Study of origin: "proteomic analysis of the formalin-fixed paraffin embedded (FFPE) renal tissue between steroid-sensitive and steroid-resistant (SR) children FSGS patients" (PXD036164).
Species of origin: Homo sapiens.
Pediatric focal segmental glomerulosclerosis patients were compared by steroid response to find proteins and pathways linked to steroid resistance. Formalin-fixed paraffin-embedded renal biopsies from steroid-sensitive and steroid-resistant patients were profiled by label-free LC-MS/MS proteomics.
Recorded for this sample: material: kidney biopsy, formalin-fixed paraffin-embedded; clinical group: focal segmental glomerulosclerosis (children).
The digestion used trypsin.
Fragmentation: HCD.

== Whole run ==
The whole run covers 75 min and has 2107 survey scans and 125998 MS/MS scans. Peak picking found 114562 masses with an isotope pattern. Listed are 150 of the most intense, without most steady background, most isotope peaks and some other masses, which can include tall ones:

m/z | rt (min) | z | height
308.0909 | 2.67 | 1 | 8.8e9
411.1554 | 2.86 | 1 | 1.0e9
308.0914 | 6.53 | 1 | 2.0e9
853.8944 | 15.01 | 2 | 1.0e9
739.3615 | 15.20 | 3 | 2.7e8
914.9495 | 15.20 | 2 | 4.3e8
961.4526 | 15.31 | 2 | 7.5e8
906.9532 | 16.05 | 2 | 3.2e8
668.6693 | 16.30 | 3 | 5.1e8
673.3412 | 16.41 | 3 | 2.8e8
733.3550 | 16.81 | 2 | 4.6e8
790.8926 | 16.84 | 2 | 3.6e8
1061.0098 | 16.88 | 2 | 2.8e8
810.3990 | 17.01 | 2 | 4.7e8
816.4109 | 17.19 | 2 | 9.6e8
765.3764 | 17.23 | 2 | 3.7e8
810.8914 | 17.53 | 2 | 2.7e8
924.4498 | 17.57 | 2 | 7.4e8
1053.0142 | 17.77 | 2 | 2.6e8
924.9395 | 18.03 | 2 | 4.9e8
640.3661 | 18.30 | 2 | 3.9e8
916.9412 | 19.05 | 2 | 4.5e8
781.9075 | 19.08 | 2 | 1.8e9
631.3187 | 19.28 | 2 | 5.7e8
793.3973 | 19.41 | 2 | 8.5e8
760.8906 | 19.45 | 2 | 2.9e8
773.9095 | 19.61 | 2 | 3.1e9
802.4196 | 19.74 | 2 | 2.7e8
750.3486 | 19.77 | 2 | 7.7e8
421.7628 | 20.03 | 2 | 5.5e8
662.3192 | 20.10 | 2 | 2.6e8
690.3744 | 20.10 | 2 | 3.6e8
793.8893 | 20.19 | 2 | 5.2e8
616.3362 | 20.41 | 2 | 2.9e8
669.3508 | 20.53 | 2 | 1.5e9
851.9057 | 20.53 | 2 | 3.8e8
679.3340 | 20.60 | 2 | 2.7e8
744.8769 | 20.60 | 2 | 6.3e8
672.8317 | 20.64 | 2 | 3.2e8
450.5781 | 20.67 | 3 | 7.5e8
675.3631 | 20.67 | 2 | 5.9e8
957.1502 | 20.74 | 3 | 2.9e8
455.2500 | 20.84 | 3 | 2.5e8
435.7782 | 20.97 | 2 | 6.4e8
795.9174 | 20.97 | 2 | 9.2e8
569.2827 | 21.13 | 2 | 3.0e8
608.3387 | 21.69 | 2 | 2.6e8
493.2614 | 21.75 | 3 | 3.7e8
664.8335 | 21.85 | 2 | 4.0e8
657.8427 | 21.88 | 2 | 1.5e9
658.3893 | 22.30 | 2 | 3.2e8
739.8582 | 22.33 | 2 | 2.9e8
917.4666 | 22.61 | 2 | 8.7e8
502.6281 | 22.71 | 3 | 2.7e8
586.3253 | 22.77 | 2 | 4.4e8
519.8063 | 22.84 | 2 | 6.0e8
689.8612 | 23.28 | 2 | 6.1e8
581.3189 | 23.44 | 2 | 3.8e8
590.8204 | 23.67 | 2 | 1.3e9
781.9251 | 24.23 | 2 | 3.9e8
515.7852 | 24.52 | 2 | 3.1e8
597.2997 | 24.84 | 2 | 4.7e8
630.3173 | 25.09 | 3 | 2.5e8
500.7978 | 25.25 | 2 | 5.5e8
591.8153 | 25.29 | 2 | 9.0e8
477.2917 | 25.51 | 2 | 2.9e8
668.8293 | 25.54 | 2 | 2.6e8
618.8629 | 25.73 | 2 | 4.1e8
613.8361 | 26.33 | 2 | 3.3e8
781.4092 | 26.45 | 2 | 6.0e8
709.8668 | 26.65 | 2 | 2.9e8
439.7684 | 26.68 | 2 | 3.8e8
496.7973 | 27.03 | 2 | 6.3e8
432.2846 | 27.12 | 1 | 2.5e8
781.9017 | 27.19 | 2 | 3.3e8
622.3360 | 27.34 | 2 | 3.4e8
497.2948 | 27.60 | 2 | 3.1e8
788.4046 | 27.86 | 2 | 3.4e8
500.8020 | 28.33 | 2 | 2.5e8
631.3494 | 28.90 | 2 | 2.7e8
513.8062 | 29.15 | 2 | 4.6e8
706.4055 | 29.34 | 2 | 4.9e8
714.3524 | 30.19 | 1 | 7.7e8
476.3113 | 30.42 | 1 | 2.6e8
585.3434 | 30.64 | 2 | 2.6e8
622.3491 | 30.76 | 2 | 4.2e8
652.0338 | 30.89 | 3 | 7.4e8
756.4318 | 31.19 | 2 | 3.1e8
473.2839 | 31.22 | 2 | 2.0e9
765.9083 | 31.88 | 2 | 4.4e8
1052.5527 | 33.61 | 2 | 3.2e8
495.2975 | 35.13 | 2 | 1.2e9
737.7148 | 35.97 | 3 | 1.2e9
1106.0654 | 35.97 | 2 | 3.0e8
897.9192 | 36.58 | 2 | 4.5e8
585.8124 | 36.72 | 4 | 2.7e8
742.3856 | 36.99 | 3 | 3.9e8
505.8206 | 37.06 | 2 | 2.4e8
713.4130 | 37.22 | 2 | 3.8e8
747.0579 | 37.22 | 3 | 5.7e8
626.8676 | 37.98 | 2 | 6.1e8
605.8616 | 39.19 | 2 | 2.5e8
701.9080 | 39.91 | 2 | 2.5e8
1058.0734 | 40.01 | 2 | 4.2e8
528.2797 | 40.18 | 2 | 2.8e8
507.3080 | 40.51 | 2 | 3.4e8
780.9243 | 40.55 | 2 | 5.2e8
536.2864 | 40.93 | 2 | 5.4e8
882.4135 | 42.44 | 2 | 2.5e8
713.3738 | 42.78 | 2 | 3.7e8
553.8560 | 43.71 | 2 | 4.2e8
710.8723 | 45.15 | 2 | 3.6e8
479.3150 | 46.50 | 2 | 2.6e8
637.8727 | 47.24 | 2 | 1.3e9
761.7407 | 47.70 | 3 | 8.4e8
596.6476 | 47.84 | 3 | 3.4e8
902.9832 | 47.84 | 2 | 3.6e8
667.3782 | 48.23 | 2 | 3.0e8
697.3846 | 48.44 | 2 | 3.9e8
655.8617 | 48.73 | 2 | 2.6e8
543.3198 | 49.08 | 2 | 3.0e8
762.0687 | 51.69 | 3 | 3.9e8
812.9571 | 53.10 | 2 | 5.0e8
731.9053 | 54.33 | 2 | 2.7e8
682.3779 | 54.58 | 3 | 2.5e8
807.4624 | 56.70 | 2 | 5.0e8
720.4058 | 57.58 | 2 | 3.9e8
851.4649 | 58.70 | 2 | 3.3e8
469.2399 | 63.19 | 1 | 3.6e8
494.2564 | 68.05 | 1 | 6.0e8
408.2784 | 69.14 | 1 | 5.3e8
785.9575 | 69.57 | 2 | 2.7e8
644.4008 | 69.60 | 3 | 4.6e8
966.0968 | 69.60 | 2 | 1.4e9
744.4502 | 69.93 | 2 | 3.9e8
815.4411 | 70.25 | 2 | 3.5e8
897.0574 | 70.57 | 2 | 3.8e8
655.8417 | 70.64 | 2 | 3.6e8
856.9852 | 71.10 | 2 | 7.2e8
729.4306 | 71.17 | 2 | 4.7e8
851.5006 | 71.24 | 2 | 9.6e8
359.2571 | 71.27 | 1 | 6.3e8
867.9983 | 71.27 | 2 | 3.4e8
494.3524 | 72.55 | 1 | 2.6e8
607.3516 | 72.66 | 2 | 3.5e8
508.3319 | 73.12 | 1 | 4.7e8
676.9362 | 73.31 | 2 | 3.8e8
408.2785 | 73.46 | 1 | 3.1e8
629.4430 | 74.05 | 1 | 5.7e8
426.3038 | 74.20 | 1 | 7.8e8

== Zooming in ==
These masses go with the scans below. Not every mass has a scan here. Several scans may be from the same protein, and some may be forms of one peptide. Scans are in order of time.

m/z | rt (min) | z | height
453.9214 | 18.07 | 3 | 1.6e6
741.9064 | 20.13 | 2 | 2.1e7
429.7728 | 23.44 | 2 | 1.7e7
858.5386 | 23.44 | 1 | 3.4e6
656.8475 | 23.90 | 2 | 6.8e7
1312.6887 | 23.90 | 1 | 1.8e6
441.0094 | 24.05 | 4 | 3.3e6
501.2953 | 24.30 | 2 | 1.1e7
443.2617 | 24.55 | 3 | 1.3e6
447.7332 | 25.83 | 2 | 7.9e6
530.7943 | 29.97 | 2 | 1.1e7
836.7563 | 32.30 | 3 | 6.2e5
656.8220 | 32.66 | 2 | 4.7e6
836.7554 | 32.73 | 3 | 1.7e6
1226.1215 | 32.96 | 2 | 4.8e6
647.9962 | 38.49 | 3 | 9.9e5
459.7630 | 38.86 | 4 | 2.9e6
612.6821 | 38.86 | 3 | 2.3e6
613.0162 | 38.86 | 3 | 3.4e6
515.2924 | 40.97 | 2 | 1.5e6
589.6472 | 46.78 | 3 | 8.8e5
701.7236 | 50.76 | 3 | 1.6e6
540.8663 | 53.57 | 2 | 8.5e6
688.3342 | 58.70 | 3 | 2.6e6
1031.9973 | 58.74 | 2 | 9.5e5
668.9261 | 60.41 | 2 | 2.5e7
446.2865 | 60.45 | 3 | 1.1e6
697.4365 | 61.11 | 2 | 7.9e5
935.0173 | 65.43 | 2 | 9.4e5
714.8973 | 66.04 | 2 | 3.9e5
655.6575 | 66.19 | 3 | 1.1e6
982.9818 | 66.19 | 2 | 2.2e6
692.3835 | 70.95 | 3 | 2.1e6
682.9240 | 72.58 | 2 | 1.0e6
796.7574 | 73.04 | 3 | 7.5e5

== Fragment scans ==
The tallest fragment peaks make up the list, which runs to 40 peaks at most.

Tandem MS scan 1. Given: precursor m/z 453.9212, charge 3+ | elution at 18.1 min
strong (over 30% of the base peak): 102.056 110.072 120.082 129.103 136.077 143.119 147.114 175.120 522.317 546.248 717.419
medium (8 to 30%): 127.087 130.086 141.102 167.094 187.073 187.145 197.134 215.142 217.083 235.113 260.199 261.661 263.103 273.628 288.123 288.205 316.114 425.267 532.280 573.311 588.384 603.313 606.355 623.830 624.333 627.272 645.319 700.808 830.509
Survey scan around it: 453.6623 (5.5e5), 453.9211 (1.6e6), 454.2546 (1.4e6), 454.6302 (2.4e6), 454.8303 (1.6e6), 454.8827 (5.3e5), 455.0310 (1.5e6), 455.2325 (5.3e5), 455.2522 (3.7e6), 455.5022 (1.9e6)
Marked peaks: 102.056 is imm. E, 129.103 is y1-H2O, 130.086 is y1-NH3, 147.114 is y1, 187.145 is a2, 197.134 is b2-H2O, 215.142 is b2, 573.311 is y10²⁺, 588.384 is y5, 623.830 is y11²⁺, 624.333 is y11²⁺ iso1, 717.419 is y6, 830.509 is y7
Plausible peptides:
* ITDAELEAVK[Methyl]EK, probability 0.30
* ITDAELEAVKE[Methyl]K, probability 0.10
From: Solute carrier family 12 member 1 (SLC12A1, Q13621), if the peptide is right

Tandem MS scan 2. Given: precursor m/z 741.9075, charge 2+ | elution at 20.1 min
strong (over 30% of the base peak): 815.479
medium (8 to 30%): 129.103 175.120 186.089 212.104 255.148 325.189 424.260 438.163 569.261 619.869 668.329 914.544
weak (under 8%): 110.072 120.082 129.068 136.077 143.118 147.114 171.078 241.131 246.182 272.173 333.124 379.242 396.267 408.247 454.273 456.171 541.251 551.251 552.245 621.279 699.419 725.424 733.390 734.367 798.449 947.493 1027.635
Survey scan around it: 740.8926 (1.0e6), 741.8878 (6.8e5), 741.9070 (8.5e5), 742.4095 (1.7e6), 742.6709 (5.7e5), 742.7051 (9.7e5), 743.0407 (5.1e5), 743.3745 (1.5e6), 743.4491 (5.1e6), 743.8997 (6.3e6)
Marked peaks: 175.120 is y1, 212.104 is internal PN, 325.189 is internal PNL, 408.247 is y7²⁺, 424.260 is internal PNLV, 438.163 is b4-H2O, 456.171 is b4, 551.251 is b5-H2O, 569.261 is b5, 619.869 is y11²⁺, 668.329 is b6, 733.390 is prec-NH3²⁺, 798.449 is y7-NH3, 815.479 is y7, 914.544 is y8, 947.493 is b9-H2O, 1027.635 is y9
Plausible peptides:
* EDPNLVPSISNK[Methyl]R, probability 0.35
From: Cytochrome c oxidase subunit 5B, mitochondrial (COX5B, P10606), if the peptide is right

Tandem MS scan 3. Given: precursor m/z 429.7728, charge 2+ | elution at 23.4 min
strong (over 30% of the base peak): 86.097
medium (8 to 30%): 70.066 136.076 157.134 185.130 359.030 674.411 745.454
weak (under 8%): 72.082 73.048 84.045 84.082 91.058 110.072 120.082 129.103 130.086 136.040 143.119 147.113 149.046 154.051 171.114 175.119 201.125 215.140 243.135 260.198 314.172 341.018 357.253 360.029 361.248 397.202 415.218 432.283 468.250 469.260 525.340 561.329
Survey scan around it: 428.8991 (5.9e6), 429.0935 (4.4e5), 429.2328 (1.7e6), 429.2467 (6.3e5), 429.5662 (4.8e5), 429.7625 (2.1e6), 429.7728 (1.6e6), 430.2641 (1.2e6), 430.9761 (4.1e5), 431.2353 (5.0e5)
Marked peaks: 84.045 is imm. E-H2O, 84.082 is imm. K-NH3, 86.097 is imm. L/I, 129.103 is y1-H2O, 130.086 is y1-NH3, 147.113 is y1, 157.134 is a2, 185.130 is b2, 215.140 is internal TI, 243.135 is internal LE, 260.198 is y2, 314.172 is internal ALE, 361.248 is y3, 415.218 is internal LEAT, 432.283 is y4, 561.329 is y5, 674.411 is y6, 745.454 is y7
Plausible peptides:
* LALEATIK, probability 0.99
From: Solute carrier family 12 member 1 (SLC12A1, Q13621)

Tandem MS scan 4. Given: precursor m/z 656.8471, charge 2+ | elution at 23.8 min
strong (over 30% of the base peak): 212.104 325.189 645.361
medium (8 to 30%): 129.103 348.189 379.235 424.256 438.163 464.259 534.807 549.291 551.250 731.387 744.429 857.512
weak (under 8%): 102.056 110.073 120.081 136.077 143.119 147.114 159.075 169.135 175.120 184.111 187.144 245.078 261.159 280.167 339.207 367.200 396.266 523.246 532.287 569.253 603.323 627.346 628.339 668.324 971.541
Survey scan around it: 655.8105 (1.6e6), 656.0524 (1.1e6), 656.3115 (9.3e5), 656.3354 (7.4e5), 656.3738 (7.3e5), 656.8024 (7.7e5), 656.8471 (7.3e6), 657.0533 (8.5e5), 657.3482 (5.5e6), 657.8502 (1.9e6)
Marked peaks: 102.056 is a1, 129.103 is y1-H2O, 147.114 is y1, 212.104 is internal PN, 245.078 is b2, 261.159 is y2, 325.189 is internal PNL, 348.189 is y3, 424.256 is internal PNLV, 438.163 is b4-H2O, 534.807 is y10²⁺, 551.250 is b5-H2O, 569.253 is b5, 627.346 is y6-H2O, 628.339 is y6-NH3, 645.361 is y6, 668.324 is b6, 744.429 is y7, 857.512 is y8, 971.541 is y9
Plausible peptides:
* EDPNLVPSISNK, probability 0.99
From: Cytochrome c oxidase subunit 5B, mitochondrial (COX5B, P10606)

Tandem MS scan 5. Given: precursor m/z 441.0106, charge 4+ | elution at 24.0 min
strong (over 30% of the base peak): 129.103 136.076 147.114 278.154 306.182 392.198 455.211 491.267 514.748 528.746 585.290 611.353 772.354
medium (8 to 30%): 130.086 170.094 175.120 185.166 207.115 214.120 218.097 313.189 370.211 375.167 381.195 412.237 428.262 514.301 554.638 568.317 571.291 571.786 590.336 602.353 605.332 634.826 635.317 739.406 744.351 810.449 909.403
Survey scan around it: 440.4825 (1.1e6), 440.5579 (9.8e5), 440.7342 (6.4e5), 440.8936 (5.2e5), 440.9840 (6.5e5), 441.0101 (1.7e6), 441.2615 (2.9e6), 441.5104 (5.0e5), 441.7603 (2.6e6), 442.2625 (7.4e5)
Marked peaks: 129.103 is y1-H2O, 130.086 is y1-NH3, 147.114 is y1, 214.120 is b2, 370.211 is y6²⁺, 602.353 is y5, 739.406 is y6
Plausible peptides:
* VNRPSLLEIHE[Methyl]QLAK, probability 0.35
From: Solute carrier family 12 member 1 (SLC12A1, Q13621), if the peptide is right

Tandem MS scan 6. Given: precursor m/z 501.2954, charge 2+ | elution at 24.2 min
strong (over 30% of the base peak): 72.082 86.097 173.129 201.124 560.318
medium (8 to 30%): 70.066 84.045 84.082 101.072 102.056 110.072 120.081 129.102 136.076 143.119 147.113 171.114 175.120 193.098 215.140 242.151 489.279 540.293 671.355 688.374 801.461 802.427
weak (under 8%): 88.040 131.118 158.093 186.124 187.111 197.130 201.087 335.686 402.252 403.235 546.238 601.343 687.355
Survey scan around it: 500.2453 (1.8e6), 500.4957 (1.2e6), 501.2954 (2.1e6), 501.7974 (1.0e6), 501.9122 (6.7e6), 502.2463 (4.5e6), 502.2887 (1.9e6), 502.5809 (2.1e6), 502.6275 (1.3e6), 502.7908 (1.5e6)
Marked peaks: 84.045 is imm. Q-NH3, 86.097 is imm. L/I, 101.072 is imm. Q, 143.119 is internal GL-CO, 158.093 is y1-NH3, 171.114 is internal GL, 173.129 is a2, 175.120 is y1, 201.124 is b2, 242.151 is internal LQ, 335.686 is y7-H2O²⁺, 402.252 is y4, 489.279 is y5, 560.318 is y6, 671.355 is y7-NH3, 688.374 is y7, 801.461 is y8
Plausible peptides:
* SLLQASGLGR, probability 0.99
From: Solute carrier family 12 member 1 (SLC12A1, Q13621)

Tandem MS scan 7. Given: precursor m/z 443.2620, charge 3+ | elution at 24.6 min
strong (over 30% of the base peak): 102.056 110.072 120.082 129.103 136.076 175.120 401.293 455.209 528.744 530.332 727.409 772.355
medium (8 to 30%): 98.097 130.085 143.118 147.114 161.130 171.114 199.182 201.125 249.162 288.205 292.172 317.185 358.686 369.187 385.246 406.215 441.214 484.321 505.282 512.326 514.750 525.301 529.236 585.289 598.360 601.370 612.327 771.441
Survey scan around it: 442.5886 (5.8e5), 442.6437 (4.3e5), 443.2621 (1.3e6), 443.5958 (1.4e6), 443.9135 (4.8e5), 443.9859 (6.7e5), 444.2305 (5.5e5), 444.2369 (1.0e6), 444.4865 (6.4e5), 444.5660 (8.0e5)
Marked peaks: 102.056 is imm. E, 175.120 is y1, 288.205 is y2, 385.246 is b3, 401.293 is y3, 484.321 is b4, 512.326 is y4-H2O, 530.332 is y4, 598.360 is b5, 601.370 is y5, 727.409 is b6
Plausible peptides:
* KLE[Methyl]VNEAELLR, probability 0.55
* K[Methyl]LEVNEAELLR, probability 0.30
From: Caveolae-associated protein 1 (CAVIN1, Q6NZI2)

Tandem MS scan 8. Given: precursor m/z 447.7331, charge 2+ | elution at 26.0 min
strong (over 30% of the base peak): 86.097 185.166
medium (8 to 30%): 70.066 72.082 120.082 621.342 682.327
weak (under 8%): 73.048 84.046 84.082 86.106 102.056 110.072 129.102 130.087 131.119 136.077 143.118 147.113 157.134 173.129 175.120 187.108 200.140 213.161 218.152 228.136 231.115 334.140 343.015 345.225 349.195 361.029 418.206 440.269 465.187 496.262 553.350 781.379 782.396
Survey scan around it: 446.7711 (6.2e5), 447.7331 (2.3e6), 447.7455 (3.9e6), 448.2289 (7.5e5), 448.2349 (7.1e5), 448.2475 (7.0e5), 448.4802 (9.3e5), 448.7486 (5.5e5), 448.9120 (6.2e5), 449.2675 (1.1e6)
Marked peaks: 84.046 is imm. E-H2O, 86.097 is imm. L/I, 102.056 is imm. E, 120.082 is imm. F, 175.120 is y1, 334.140 is internal FEG, 345.225 is y3, 621.342 is y5, 781.379 is y6
Plausible peptides:
* LC[Carbamidomethyl]FEGLR, probability 0.90
From: Plectin (PLEC, Q15149)

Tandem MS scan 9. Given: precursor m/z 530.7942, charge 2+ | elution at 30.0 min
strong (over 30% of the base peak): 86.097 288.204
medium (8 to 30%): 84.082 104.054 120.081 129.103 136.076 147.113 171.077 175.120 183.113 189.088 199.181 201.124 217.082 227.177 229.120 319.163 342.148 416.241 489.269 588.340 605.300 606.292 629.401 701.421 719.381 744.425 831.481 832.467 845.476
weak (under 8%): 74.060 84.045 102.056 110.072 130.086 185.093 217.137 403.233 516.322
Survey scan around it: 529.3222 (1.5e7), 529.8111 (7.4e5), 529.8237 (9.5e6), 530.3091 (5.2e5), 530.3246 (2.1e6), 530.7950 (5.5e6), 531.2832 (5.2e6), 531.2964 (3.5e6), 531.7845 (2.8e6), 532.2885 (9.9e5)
Marked peaks: 84.045 is imm. E-H2O, 84.082 is imm. K-NH3, 86.097 is imm. L/I, 102.056 is a1, 104.054 is imm. M, 129.103 is y1-H2O, 130.086 is y1-NH3, 147.113 is y1, 201.124 is a2, 229.120 is b2, 319.163 is y3, 342.148 is b3-H2O, 489.269 is y5, 588.340 is y6, 701.421 is y7, 832.467 is y8
Plausible peptides:
* EVMLVGIGDK, probability 0.99
From: ATP synthase F(1) complex subunit gamma, mitochondrial (ATP5F1C, P36542)

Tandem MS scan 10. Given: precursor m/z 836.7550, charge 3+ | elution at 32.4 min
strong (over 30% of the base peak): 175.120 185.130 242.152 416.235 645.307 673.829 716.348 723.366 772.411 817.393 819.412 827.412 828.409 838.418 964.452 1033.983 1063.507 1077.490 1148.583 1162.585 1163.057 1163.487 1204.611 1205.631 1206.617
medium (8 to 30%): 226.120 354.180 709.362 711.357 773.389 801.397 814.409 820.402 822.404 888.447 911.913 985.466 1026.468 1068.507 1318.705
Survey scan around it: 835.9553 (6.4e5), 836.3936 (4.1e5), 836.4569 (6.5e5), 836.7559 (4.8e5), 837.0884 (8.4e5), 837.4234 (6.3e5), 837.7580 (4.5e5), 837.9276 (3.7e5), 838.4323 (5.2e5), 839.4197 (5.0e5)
Marked peaks: 175.120 is y1, 185.130 is b2, 242.152 is b3, 645.307 is y6, 673.829 is b12²⁺, 723.366 is b13²⁺, 817.393 is y8, 911.913 is y16²⁺, 964.452 is y9, 985.466 is y17²⁺, 1033.983 is y18²⁺, 1063.507 is y10, 1068.507 is y19-H2O²⁺, 1077.490 is y19²⁺, 1162.585 is y11
Plausible peptides:
* ALGISPFH[Carbamidomethyl]EHAEVVFTANDSGPR, probability 0.35
* ALGISPFHEH[Carbamidomethyl]AEVVFTANDSGPR, probability 0.30
* ALGISPFHEHAE[Carbamidomethyl]VVFTANDSGPR, probability 0.05
From: Transthyretin (TTR, P02766), if the peptide is right

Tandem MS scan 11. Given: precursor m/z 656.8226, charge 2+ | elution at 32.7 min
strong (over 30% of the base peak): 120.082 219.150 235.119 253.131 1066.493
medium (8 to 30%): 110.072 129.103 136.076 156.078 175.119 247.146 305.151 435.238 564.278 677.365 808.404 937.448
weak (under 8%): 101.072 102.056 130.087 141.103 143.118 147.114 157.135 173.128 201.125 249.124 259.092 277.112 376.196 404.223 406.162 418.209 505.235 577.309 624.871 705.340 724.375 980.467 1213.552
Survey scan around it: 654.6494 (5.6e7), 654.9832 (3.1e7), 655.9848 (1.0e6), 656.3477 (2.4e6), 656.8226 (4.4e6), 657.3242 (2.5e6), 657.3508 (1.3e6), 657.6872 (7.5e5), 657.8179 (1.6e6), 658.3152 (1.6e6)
Marked peaks: 102.056 is imm. E, 120.082 is imm. F, 136.076 is imm. Y, 175.119 is y1, 219.150 is a2, 247.146 is b2, 259.092 is internal EE, 406.162 is internal FEE, 418.209 is y3-NH3, 435.238 is y3, 505.235 is b4, 564.278 is y4, 677.365 is y5, 808.404 is y6, 937.448 is y7, 1066.493 is y8, 1213.552 is y9
Plausible peptides:
* VFEEMIEPYR, probability 0.99
From: Solute carrier family 12 member 1 (SLC12A1, Q13621)

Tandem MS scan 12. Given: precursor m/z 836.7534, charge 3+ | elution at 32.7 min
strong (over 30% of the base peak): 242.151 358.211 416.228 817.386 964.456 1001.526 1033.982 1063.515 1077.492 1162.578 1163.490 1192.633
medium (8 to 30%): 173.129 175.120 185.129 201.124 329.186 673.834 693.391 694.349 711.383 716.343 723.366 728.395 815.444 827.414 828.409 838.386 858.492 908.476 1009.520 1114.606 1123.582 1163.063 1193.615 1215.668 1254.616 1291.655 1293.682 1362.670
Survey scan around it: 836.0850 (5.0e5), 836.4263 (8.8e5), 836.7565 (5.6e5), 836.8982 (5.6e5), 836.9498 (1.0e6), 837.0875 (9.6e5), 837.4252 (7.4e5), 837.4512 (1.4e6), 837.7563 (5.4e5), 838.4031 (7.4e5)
Marked peaks: 173.129 is internal IS-CO, 175.120 is y1, 185.129 is b2, 201.124 is internal IS, 242.151 is b3, 416.228 is y4, 673.834 is b12²⁺, 716.343 is y7, 723.366 is b13²⁺, 817.386 is y8, 964.456 is y9, 1009.520 is b9, 1033.982 is y18²⁺, 1063.515 is y10, 1077.492 is y19²⁺, 1162.578 is y11, 1254.616 is prec²⁺, 1291.655 is y12, 1362.670 is y13
Plausible peptides:
* ALGISPFH[Carbamidomethyl]EHAEVVFTANDSGPR, probability 0.55
* ALGISPFHEH[Carbamidomethyl]AEVVFTANDSGPR, probability 0.10
* ALGISPFHE[Carbamidomethyl]HAEVVFTANDSGPR, probability 0.05
From: Transthyretin (TTR, P02766), if the peptide is right

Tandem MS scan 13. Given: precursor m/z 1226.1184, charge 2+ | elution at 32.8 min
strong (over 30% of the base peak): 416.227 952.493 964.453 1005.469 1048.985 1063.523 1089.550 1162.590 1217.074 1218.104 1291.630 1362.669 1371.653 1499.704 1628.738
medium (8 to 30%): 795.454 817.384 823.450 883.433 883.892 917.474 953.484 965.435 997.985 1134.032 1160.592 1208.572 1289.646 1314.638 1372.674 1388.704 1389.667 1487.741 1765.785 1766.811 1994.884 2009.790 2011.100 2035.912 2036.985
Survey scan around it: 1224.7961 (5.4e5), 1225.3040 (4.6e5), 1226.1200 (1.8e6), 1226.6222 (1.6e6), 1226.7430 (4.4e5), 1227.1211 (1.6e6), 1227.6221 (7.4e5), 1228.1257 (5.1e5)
Marked peaks: 416.227 is y4, 795.454 is a8, 817.384 is y8, 823.450 is b8, 952.493 is b9, 964.453 is y9, 1005.469 is y18²⁺, 1048.985 is y19²⁺, 1063.523 is y10, 1089.550 is b10, 1160.592 is b11, 1162.590 is y11, 1289.646 is b12, 1291.630 is y12, 1362.669 is y13, 1388.704 is b13
Plausible peptides:
* ALGISPFHEHAEVVFTANDSGPR, probability 0.99
From: Transthyretin (TTR, P02766)

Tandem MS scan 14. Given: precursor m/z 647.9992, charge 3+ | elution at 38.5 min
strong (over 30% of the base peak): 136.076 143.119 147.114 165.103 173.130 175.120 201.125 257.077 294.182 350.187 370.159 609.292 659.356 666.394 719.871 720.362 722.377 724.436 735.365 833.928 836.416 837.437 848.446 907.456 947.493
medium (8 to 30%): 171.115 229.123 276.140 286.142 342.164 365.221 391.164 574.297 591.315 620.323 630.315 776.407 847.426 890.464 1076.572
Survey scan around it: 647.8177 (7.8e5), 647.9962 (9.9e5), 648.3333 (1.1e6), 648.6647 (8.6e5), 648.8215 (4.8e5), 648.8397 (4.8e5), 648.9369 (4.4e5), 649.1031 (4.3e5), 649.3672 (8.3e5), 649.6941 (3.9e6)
Marked peaks: 136.076 is imm. Y, 175.120 is y1, 276.140 is b2, 286.142 is internal DLG, 391.164 is b3, 620.323 is y10²⁺, 630.315 is y5-H2O, 719.871 is y13²⁺, 735.365 is y6, 776.407 is y14²⁺, 833.928 is y15²⁺, 848.446 is y7, 1076.572 is y9
Plausible peptides:
* FQDLGAAYEVLSDSEK[Methyl]R, probability 0.55
* FQDLGAAYEVLSDSE[Methyl]KR, probability 0.20
* FQDLGAAYEVLSD[Methyl]SEKR, probability 0.15
From: DnaJ homolog subfamily B member 11 (DNAJB11, Q9UBS4)

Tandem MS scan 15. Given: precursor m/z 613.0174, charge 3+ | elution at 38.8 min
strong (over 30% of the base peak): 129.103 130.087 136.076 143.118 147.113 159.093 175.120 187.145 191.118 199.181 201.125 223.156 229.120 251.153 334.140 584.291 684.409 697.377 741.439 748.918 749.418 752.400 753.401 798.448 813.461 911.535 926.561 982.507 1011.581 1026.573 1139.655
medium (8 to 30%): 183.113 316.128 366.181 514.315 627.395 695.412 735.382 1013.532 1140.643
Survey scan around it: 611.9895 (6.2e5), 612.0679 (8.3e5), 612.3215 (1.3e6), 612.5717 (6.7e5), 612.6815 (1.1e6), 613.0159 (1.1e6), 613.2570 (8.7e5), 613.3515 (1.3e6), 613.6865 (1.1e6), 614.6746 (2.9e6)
Marked peaks: 129.103 is y1-H2O, 130.087 is y1-NH3, 147.113 is y1, 191.118 is a2, 316.128 is b3-H2O, 334.140 is b3, 366.181 is internal DIH, 514.315 is y4, 584.291 is b5, 627.395 is y5, 695.412 is y12²⁺, 697.377 is b6, 741.439 is y6, 982.507 is b9, 1026.573 is y9, 1139.655 is y10
Plausible peptides:
* FADIHIIGDINIRPNK via the M+1 peak, probability 0.99
From: Solute carrier family 12 member 1 (SLC12A1, Q13621)

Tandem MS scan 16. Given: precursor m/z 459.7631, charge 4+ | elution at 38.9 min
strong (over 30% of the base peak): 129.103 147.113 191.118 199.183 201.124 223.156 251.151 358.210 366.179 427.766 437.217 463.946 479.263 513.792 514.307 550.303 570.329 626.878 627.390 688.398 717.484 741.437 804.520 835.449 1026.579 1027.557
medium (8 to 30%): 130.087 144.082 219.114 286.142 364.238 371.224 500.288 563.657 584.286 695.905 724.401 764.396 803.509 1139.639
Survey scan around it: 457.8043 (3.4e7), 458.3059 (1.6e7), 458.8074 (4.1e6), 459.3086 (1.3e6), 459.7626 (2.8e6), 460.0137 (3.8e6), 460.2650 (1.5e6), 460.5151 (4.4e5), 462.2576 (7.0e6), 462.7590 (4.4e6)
Marked peaks: 129.103 is y1-H2O, 130.087 is y1-NH3, 147.113 is y1, 191.118 is a2, 219.114 is b2, 223.156 is internal IH-CO, 251.151 is internal IH, 286.142 is internal IGD, 358.210 is y3, 364.238 is internal IHI, 366.179 is internal DIH, 371.224 is y6²⁺, 427.766 is y7²⁺, 437.217 is internal ADIH, 479.263 is internal DIHI, 513.792 is y9²⁺, 514.307 is y4, 563.657 is y15³⁺, 570.329 is y10²⁺, 584.286 is b5, 626.878 is y11²⁺, 627.390 is y5, 724.401 is y6-NH3, 741.437 is y6, 1026.579 is y9, 1139.639 is y10
Plausible peptides:
* FADIHIIGDINIRPNK, probability 0.99
From: Solute carrier family 12 member 1 (SLC12A1, Q13621)

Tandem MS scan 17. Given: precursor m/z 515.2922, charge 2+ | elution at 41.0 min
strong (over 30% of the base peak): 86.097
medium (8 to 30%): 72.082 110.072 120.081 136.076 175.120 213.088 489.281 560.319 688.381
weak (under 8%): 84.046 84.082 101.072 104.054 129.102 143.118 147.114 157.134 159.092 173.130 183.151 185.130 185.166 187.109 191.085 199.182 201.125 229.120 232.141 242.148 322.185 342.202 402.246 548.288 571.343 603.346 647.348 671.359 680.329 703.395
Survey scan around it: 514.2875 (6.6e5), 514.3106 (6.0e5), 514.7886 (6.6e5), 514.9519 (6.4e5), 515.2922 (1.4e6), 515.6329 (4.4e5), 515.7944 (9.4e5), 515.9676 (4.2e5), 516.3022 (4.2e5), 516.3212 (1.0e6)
Against scan 6, this peptide measures about 27.99 Da heavier. Recurring here: scan 6's y1, y4, y5, y6 and y7. Moved by the same mass: that scan's b2 to 229.120.
Marked peaks: 84.046 is imm. Q-NH3, 86.097 is imm. L/I, 101.072 is imm. Q, 175.120 is y1, 201.125 is a2, 229.120 is b2, 232.141 is y2, 342.202 is b3, 402.246 is y4, 489.281 is y5, 560.319 is y6, 671.359 is y7-NH3, 688.381 is y7
Plausible peptides:
* [Formyl]-SLLQASGLGR, probability 0.85
From: Solute carrier family 12 member 1 (SLC12A1, Q13621)

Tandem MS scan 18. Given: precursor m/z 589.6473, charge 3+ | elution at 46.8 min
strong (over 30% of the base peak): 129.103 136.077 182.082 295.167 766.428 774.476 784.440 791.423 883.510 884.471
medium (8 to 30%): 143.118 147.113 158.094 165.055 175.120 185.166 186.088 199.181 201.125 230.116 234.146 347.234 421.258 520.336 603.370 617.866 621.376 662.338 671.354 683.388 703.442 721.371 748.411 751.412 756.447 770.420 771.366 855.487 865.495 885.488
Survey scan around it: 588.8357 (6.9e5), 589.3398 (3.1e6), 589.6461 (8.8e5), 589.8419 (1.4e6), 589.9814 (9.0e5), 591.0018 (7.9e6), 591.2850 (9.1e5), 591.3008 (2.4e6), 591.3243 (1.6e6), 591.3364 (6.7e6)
Marked peaks: 158.094 is a2, 175.120 is y1, 186.088 is b2, 617.866 is y10²⁺, 683.388 is y11²⁺, 751.412 is y6, 791.423 is y13²⁺
Plausible peptides:
* NASEMIDK[Methyl]LTLTFNR, probability 0.30
* NASEMID[Methyl]KLTLTFNR, probability 0.10
From: ATP synthase F(1) complex subunit gamma, mitochondrial (ATP5F1C, P36542), if the peptide is right

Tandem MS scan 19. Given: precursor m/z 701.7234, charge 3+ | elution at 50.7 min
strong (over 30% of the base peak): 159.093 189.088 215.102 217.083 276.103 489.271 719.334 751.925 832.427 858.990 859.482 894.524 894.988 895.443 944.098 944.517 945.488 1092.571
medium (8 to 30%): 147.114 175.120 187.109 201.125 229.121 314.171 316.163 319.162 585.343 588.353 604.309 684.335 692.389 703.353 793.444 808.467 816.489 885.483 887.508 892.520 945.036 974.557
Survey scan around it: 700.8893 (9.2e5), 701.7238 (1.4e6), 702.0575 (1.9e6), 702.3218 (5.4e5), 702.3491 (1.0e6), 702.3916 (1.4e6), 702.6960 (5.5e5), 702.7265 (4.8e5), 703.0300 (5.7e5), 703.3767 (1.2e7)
Marked peaks: 147.114 is y1, 189.088 is a2, 217.083 is b2, 319.162 is y3, 489.271 is y5, 692.389 is y14-H2O²⁺, 751.925 is y15²⁺, 808.467 is y16²⁺, 858.990 is y17²⁺
Plausible peptides:
* SEVATLTAAGK[Methyl]EVMLVGIGDK, probability 0.25
* SEVATLTAAGKE[Methyl]VMLVGIGDK, probability 0.10
From: ATP synthase F(1) complex subunit gamma, mitochondrial (ATP5F1C, P36542), if the peptide is right

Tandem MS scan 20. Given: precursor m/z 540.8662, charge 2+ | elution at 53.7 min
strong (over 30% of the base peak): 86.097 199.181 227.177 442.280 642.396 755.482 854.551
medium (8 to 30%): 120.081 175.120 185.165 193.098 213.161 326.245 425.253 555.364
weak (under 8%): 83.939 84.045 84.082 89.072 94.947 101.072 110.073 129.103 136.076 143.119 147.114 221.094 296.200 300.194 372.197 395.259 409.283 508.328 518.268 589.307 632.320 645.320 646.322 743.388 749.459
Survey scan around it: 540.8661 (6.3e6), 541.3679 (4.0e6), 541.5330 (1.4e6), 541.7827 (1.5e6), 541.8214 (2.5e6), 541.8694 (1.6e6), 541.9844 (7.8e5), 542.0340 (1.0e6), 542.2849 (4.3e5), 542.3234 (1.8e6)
Marked peaks: 86.097 is imm. L/I, 175.120 is y1, 185.165 is internal IV-CO, 199.181 is a2, 213.161 is internal IV, 227.177 is b2, 300.194 is internal VLS, 326.245 is b3, 425.253 is y4-NH3, 442.280 is y4, 555.364 is y5, 642.396 is y6, 755.482 is y7, 854.551 is y8
Plausible peptides:
* LIVLSLPVAR, probability 0.99
From: Solute carrier family 12 member 1 (SLC12A1, Q13621)

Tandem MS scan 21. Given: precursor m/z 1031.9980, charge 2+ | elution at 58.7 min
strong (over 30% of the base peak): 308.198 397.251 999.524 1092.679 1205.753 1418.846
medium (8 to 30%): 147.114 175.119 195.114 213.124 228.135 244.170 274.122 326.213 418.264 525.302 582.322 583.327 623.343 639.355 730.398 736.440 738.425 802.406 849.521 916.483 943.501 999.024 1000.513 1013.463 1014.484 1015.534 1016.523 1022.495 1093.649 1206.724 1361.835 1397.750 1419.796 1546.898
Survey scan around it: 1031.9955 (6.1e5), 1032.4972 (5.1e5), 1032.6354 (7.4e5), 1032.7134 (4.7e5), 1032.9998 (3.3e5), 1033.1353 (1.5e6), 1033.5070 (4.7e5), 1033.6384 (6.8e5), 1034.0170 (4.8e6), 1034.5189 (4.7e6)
Marked peaks: 147.114 is y1, 274.122 is b2, 397.251 is y3, 583.327 is y4, 730.398 is y5, 916.483 is y6, 1015.534 is y7
Plausible peptides:
* IC[Carbamidomethyl]EEDNTSVVWFWLHK, probability 0.90
From: Cytochrome c oxidase subunit 5B, mitochondrial (COX5B, P10606)

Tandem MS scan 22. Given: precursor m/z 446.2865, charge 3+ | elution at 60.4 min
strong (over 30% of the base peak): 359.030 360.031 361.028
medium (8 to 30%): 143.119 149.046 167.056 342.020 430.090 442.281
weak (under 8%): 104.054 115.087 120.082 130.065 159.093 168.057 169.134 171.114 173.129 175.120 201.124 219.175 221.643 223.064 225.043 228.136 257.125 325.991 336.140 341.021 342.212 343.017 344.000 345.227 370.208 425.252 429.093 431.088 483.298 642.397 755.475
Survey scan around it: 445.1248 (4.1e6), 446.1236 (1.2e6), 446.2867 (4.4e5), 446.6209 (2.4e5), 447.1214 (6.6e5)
Compared with scan 20, the neutral mass is about 256.12 Da heavier. Recurring here: that scan's y1, y4, y6 and y7. Shifted by that mass: scan 20's b2 to 483.298 (b5 here).
Marked peaks: 115.087 is a2, 175.120 is y1, 221.643 is y4²⁺, 257.125 is b3, 345.227 is y3, 370.208 is b4, 425.252 is y4-NH3, 442.281 is y4, 483.298 is b5, 642.397 is y6, 755.475 is y7
Plausible peptides:
* AANLIVLSLPVAR, probability 0.99
From: Solute carrier family 12 member 1 (SLC12A1, Q13621)

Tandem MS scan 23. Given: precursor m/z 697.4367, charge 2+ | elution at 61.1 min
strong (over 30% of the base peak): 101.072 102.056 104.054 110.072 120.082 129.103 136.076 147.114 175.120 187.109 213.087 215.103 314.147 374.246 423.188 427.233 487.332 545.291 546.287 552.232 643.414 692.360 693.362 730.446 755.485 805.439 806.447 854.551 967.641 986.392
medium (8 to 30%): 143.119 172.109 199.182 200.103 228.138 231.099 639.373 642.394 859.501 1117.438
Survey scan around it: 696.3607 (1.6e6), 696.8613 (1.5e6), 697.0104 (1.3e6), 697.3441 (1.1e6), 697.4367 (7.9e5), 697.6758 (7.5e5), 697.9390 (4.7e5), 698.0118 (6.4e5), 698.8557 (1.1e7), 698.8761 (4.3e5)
Against scan 22, the neutral mass is about 57.02 Da heavier. Shared peaks include scan 22's y1, y6 and y7. Moved by the same mass: scan 22's b3 to 314.147, b4 to 427.233.
Marked peaks: 101.072 is a1, 172.109 is a2, 175.120 is y1, 200.103 is b2, 314.147 is b3, 427.233 is b4, 639.373 is b6, 642.394 is y6, 755.485 is y7, 854.551 is y8, 967.641 is y9
Plausible peptides:
* [Carbamidomethyl]-AANLIVLSLPVAR, probability 0.70
From: Solute carrier family 12 member 1 (SLC12A1, Q13621), if the peptide is right

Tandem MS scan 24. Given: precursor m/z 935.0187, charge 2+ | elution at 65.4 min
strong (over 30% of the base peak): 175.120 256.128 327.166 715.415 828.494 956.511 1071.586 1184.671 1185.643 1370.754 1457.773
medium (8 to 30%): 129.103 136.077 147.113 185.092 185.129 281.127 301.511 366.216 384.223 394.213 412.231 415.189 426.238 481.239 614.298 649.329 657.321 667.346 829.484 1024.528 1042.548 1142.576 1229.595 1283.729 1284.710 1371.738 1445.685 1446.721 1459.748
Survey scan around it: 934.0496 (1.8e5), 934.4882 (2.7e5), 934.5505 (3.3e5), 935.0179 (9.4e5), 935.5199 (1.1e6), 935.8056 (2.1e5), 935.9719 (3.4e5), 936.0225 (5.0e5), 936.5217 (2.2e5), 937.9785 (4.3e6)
Marked peaks: 175.120 is y1, 185.092 is internal PS, 256.128 is internal PSA, 281.127 is b4-H2O, 327.166 is internal PSAA, 394.213 is b5-H2O, 481.239 is b6-H2O, 667.346 is b8-H2O, 715.415 is y7, 828.494 is y8, 1071.586 is y10, 1184.671 is y11, 1283.729 is y12, 1370.754 is y13, 1457.773 is y14
Plausible peptides:
* GGPSLSSVLNELPSAATLR, probability 0.90
From: Isoform 2 of Voltage-gated chloride channel TMC4 (TMC4, Q7Z404-1)

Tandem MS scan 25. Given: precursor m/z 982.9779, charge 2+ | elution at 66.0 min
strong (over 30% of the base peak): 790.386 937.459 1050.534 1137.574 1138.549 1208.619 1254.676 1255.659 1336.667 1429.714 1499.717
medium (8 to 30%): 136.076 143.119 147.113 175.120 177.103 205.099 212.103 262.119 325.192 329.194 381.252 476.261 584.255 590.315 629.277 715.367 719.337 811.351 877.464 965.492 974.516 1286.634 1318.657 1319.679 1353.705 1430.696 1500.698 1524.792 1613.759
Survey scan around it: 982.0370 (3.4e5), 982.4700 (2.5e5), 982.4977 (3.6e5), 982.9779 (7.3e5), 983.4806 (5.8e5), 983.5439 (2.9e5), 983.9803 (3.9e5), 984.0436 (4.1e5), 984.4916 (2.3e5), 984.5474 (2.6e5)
Marked peaks: 136.076 is imm. Y, 175.120 is y1, 177.103 is a2, 205.099 is b2, 262.119 is internal FN, 329.194 is y3, 476.261 is y4, 590.315 is y5, 629.277 is b5, 719.337 is y6, 790.386 is y7, 811.351 is b7-NH3, 937.459 is y8, 1050.534 is y9, 1137.574 is y10, 1208.619 is y11, 1318.657 is y12-H2O, 1336.667 is y12, 1499.717 is y13, 1613.759 is y14
Plausible peptides:
* GFFNYQASIFAENFGPR, probability 0.99
From: Solute carrier family 12 member 1 (SLC12A1, Q13621)

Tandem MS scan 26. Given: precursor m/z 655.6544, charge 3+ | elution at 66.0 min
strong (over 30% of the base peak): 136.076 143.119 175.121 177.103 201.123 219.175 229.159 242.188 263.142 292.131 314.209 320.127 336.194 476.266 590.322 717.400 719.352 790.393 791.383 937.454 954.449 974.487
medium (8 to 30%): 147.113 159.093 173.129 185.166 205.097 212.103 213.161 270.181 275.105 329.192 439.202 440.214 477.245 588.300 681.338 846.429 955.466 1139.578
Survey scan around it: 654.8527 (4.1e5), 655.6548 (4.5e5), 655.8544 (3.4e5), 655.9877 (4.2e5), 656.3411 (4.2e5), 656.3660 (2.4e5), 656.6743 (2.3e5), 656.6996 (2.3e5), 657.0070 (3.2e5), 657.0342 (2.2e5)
The same neutral mass as scan 25, at another charge and at about the same time. The peaks in common include scan 25's b2, y1, y3, y4, y6, y7 and y8.
Marked peaks: 136.076 is imm. Y, 175.121 is y1, 177.103 is a2, 205.097 is b2, 329.192 is y3, 476.266 is y4, 719.352 is y6, 790.393 is y7, 937.454 is y8, 954.449 is y16²⁺
Plausible peptides:
* GFFNYQASIFAENFGPR, probability 0.99
From: Solute carrier family 12 member 1 (SLC12A1, Q13621)

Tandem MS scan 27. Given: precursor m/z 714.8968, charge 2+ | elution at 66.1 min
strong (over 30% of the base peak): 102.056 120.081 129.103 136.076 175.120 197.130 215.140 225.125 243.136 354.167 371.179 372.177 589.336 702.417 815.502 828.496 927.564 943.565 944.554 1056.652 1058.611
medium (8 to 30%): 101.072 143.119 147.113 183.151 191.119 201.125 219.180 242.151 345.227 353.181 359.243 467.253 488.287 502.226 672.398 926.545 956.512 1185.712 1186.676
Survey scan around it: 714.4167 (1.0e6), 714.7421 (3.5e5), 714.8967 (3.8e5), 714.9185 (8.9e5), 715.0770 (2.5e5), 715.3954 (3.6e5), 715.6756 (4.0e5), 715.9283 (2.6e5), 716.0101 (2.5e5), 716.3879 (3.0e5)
Marked peaks: 175.120 is y1, 345.227 is y3, 371.179 is b3, 502.226 is b4, 672.398 is y6, 828.496 is y7, 927.564 is y8, 1058.611 is y9
Plausible peptides:
* C[Carbamidomethyl]PLMVK[Formyl]VLDAVR, probability 0.90
From: Transthyretin (TTR, P02766)

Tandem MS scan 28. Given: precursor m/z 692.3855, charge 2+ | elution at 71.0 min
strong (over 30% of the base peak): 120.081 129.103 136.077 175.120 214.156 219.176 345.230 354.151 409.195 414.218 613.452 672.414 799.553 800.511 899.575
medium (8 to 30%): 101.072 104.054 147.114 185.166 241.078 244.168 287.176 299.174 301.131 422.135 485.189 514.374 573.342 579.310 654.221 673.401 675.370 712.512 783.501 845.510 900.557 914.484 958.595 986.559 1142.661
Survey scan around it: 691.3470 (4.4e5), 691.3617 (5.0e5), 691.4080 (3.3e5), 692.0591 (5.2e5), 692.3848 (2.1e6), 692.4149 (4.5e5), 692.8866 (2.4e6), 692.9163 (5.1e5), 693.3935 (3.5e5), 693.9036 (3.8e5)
Against scan 27, the neutral mass is about 45.02 Da lighter. Shared peaks include that scan's y1, y3 and y6.
Marked peaks: 104.054 is imm. M, 175.120 is y1, 345.230 is y3, 354.151 is b3, 485.189 is b4, 573.342 is y5, 672.414 is y6, 800.511 is y7, 899.575 is y8
Plausible peptides:
* C[Pyro-carbamidomethyl]PLMVKVLDAVR, probability 0.70
From: Transthyretin (TTR, P02766), if the peptide is right

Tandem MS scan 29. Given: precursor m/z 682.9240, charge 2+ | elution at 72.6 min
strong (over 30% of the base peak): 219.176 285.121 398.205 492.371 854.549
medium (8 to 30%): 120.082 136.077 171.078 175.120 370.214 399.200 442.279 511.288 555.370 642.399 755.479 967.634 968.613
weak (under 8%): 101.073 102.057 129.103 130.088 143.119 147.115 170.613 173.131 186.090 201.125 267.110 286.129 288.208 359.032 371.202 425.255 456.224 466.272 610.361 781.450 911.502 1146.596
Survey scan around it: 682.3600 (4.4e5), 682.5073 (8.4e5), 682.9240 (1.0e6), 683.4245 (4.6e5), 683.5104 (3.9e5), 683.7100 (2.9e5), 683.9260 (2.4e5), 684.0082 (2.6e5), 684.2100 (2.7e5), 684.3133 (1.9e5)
Against scan 22, the neutral mass is about 28.00 Da heavier. Shared peaks include scan 22's y1, y4, y6 and y7. Moved by the same mass: that scan's b3 to 285.121, b4 to 398.205, b5 to 511.288.
Marked peaks: 171.078 is b2, 173.131 is internal LS-CO, 175.120 is y1, 186.090 is internal AN, 201.125 is internal LS, 267.110 is b3-H2O, 285.121 is b3, 398.205 is b4, 425.255 is y4-NH3, 442.279 is y4, 511.288 is b5, 555.370 is y5, 610.361 is b6, 642.399 is y6, 755.479 is y7, 854.549 is y8, 967.634 is y9
Plausible peptides:
* [Formyl]-AANLIVLSLPVAR, probability 0.90
From: Solute carrier family 12 member 1 (SLC12A1, Q13621)

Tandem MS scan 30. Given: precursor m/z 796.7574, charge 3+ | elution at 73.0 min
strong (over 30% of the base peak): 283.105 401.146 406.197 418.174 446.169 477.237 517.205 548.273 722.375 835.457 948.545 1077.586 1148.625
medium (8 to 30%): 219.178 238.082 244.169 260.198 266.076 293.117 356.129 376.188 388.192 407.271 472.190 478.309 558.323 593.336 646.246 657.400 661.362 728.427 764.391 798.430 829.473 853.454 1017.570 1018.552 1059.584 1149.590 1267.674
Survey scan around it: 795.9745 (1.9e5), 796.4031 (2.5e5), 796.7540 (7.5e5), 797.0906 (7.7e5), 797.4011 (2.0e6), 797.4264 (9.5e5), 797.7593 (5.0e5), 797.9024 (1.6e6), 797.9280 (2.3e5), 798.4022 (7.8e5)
Marked peaks: 244.169 is y2, 293.117 is b2, 388.192 is b3-H2O, 406.197 is b3, 477.237 is b4, 548.273 is b5, 558.323 is y5, 657.400 is y6, 661.362 is b6, 728.427 is y7, 764.391 is y14²⁺, 829.473 is y8, 1017.570 is y10, 1267.674 is y12
Plausible peptides:
* [Formyl]-YTIAALLSPYSYSTTAVVTNPK, probability 0.90
From: Transthyretin (TTR, P02766)

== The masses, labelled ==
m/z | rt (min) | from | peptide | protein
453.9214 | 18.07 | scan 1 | ITDAELEAVK[Methyl]EK (only a guess) | SLC12A1, if the peptide is right
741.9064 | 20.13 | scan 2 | EDPNLVPSISNK[Methyl]R (only a guess) | COX5B, if the peptide is right
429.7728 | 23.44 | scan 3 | LALEATIK | SLC12A1
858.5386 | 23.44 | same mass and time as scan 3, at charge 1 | LALEATIK | SLC12A1
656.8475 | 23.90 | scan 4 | EDPNLVPSISNK | COX5B
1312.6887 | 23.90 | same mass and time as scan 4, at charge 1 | EDPNLVPSISNK | COX5B
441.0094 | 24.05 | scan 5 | VNRPSLLEIHE[Methyl]QLAK (only a guess) | SLC12A1, if the peptide is right
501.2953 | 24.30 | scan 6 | SLLQASGLGR | SLC12A1
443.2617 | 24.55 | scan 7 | KLE[Methyl]VNEAELLR (site uncertain) | CAVIN1
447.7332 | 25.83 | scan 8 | LC[Carbamidomethyl]FEGLR | PLEC
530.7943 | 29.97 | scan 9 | EVMLVGIGDK | ATP5F1C
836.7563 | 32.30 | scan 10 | ALGISPFH[Carbamidomethyl]EHAEVVFTANDSGPR (only a guess) | TTR, if the peptide is right
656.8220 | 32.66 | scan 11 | VFEEMIEPYR | SLC12A1
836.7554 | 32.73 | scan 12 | ALGISPFH[Carbamidomethyl]EHAEVVFTANDSGPR (uncertain) | TTR, if the peptide is right
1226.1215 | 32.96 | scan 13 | ALGISPFHEHAEVVFTANDSGPR | TTR
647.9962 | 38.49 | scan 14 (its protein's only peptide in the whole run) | FQDLGAAYEVLSDSEK[Methyl]R (site uncertain) | DNAJB11 (rests on one peptide)
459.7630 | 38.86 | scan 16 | FADIHIIGDINIRPNK | SLC12A1
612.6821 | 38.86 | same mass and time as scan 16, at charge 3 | FADIHIIGDINIRPNK | SLC12A1
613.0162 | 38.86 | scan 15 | FADIHIIGDINIRPNK via the M+1 peak | SLC12A1
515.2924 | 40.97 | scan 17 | [Formyl]-SLLQASGLGR | SLC12A1
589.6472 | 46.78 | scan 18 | NASEMIDK[Methyl]LTLTFNR (only a guess) | ATP5F1C, if the peptide is right
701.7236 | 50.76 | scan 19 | SEVATLTAAGK[Methyl]EVMLVGIGDK (only a guess) | ATP5F1C, if the peptide is right
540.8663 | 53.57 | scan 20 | LIVLSLPVAR | SLC12A1
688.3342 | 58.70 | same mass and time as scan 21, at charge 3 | IC[Carbamidomethyl]EEDNTSVVWFWLHK | COX5B
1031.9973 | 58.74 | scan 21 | IC[Carbamidomethyl]EEDNTSVVWFWLHK | COX5B
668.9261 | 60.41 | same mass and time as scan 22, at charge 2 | AANLIVLSLPVAR | SLC12A1
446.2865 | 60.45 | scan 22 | AANLIVLSLPVAR | SLC12A1
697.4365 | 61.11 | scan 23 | [Carbamidomethyl]-AANLIVLSLPVAR (uncertain) | SLC12A1, if the peptide is right
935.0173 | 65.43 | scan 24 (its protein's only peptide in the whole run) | GGPSLSSVLNELPSAATLR | TMC4 (rests on one peptide)
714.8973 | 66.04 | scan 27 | C[Carbamidomethyl]PLMVK[Formyl]VLDAVR | TTR
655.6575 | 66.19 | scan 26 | GFFNYQASIFAENFGPR | SLC12A1
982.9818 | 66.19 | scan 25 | GFFNYQASIFAENFGPR | SLC12A1
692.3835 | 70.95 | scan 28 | C[Pyro-carbamidomethyl]PLMVKVLDAVR (uncertain) | TTR, if the peptide is right
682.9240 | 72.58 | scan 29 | [Formyl]-AANLIVLSLPVAR | SLC12A1
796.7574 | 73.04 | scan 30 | [Formyl]-YTIAALLSPYSYSTTAVVTNPK | TTR

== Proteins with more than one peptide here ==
- Scans 3, 6, 11, 15, 16, 17, 20, 22, 25, 26 and 29: 7 peptides of Solute carrier family 12 member 1 (SLC12A1, Q13621). These scans cover residues 357-373, 762-771, 839-846, 970-985, 990-999 and 1049-1061 of its 1099 residues. Scans 1, 5 and 23 may belong here too.
- Scans 4 and 21: 2 peptides of Cytochrome c oxidase subunit 5B, mitochondrial (COX5B, P10606). These scans cover residues 75-86 and 92-107 of its 129 residues. Scan 2 may belong here too.
- Scans 13, 27 and 30: 3 peptides of Transthyretin (TTR, P02766). These scans cover residues 30-41, 101-123 and 125-146 of its 147 residues. Scans 10, 12 and 28 may belong here too.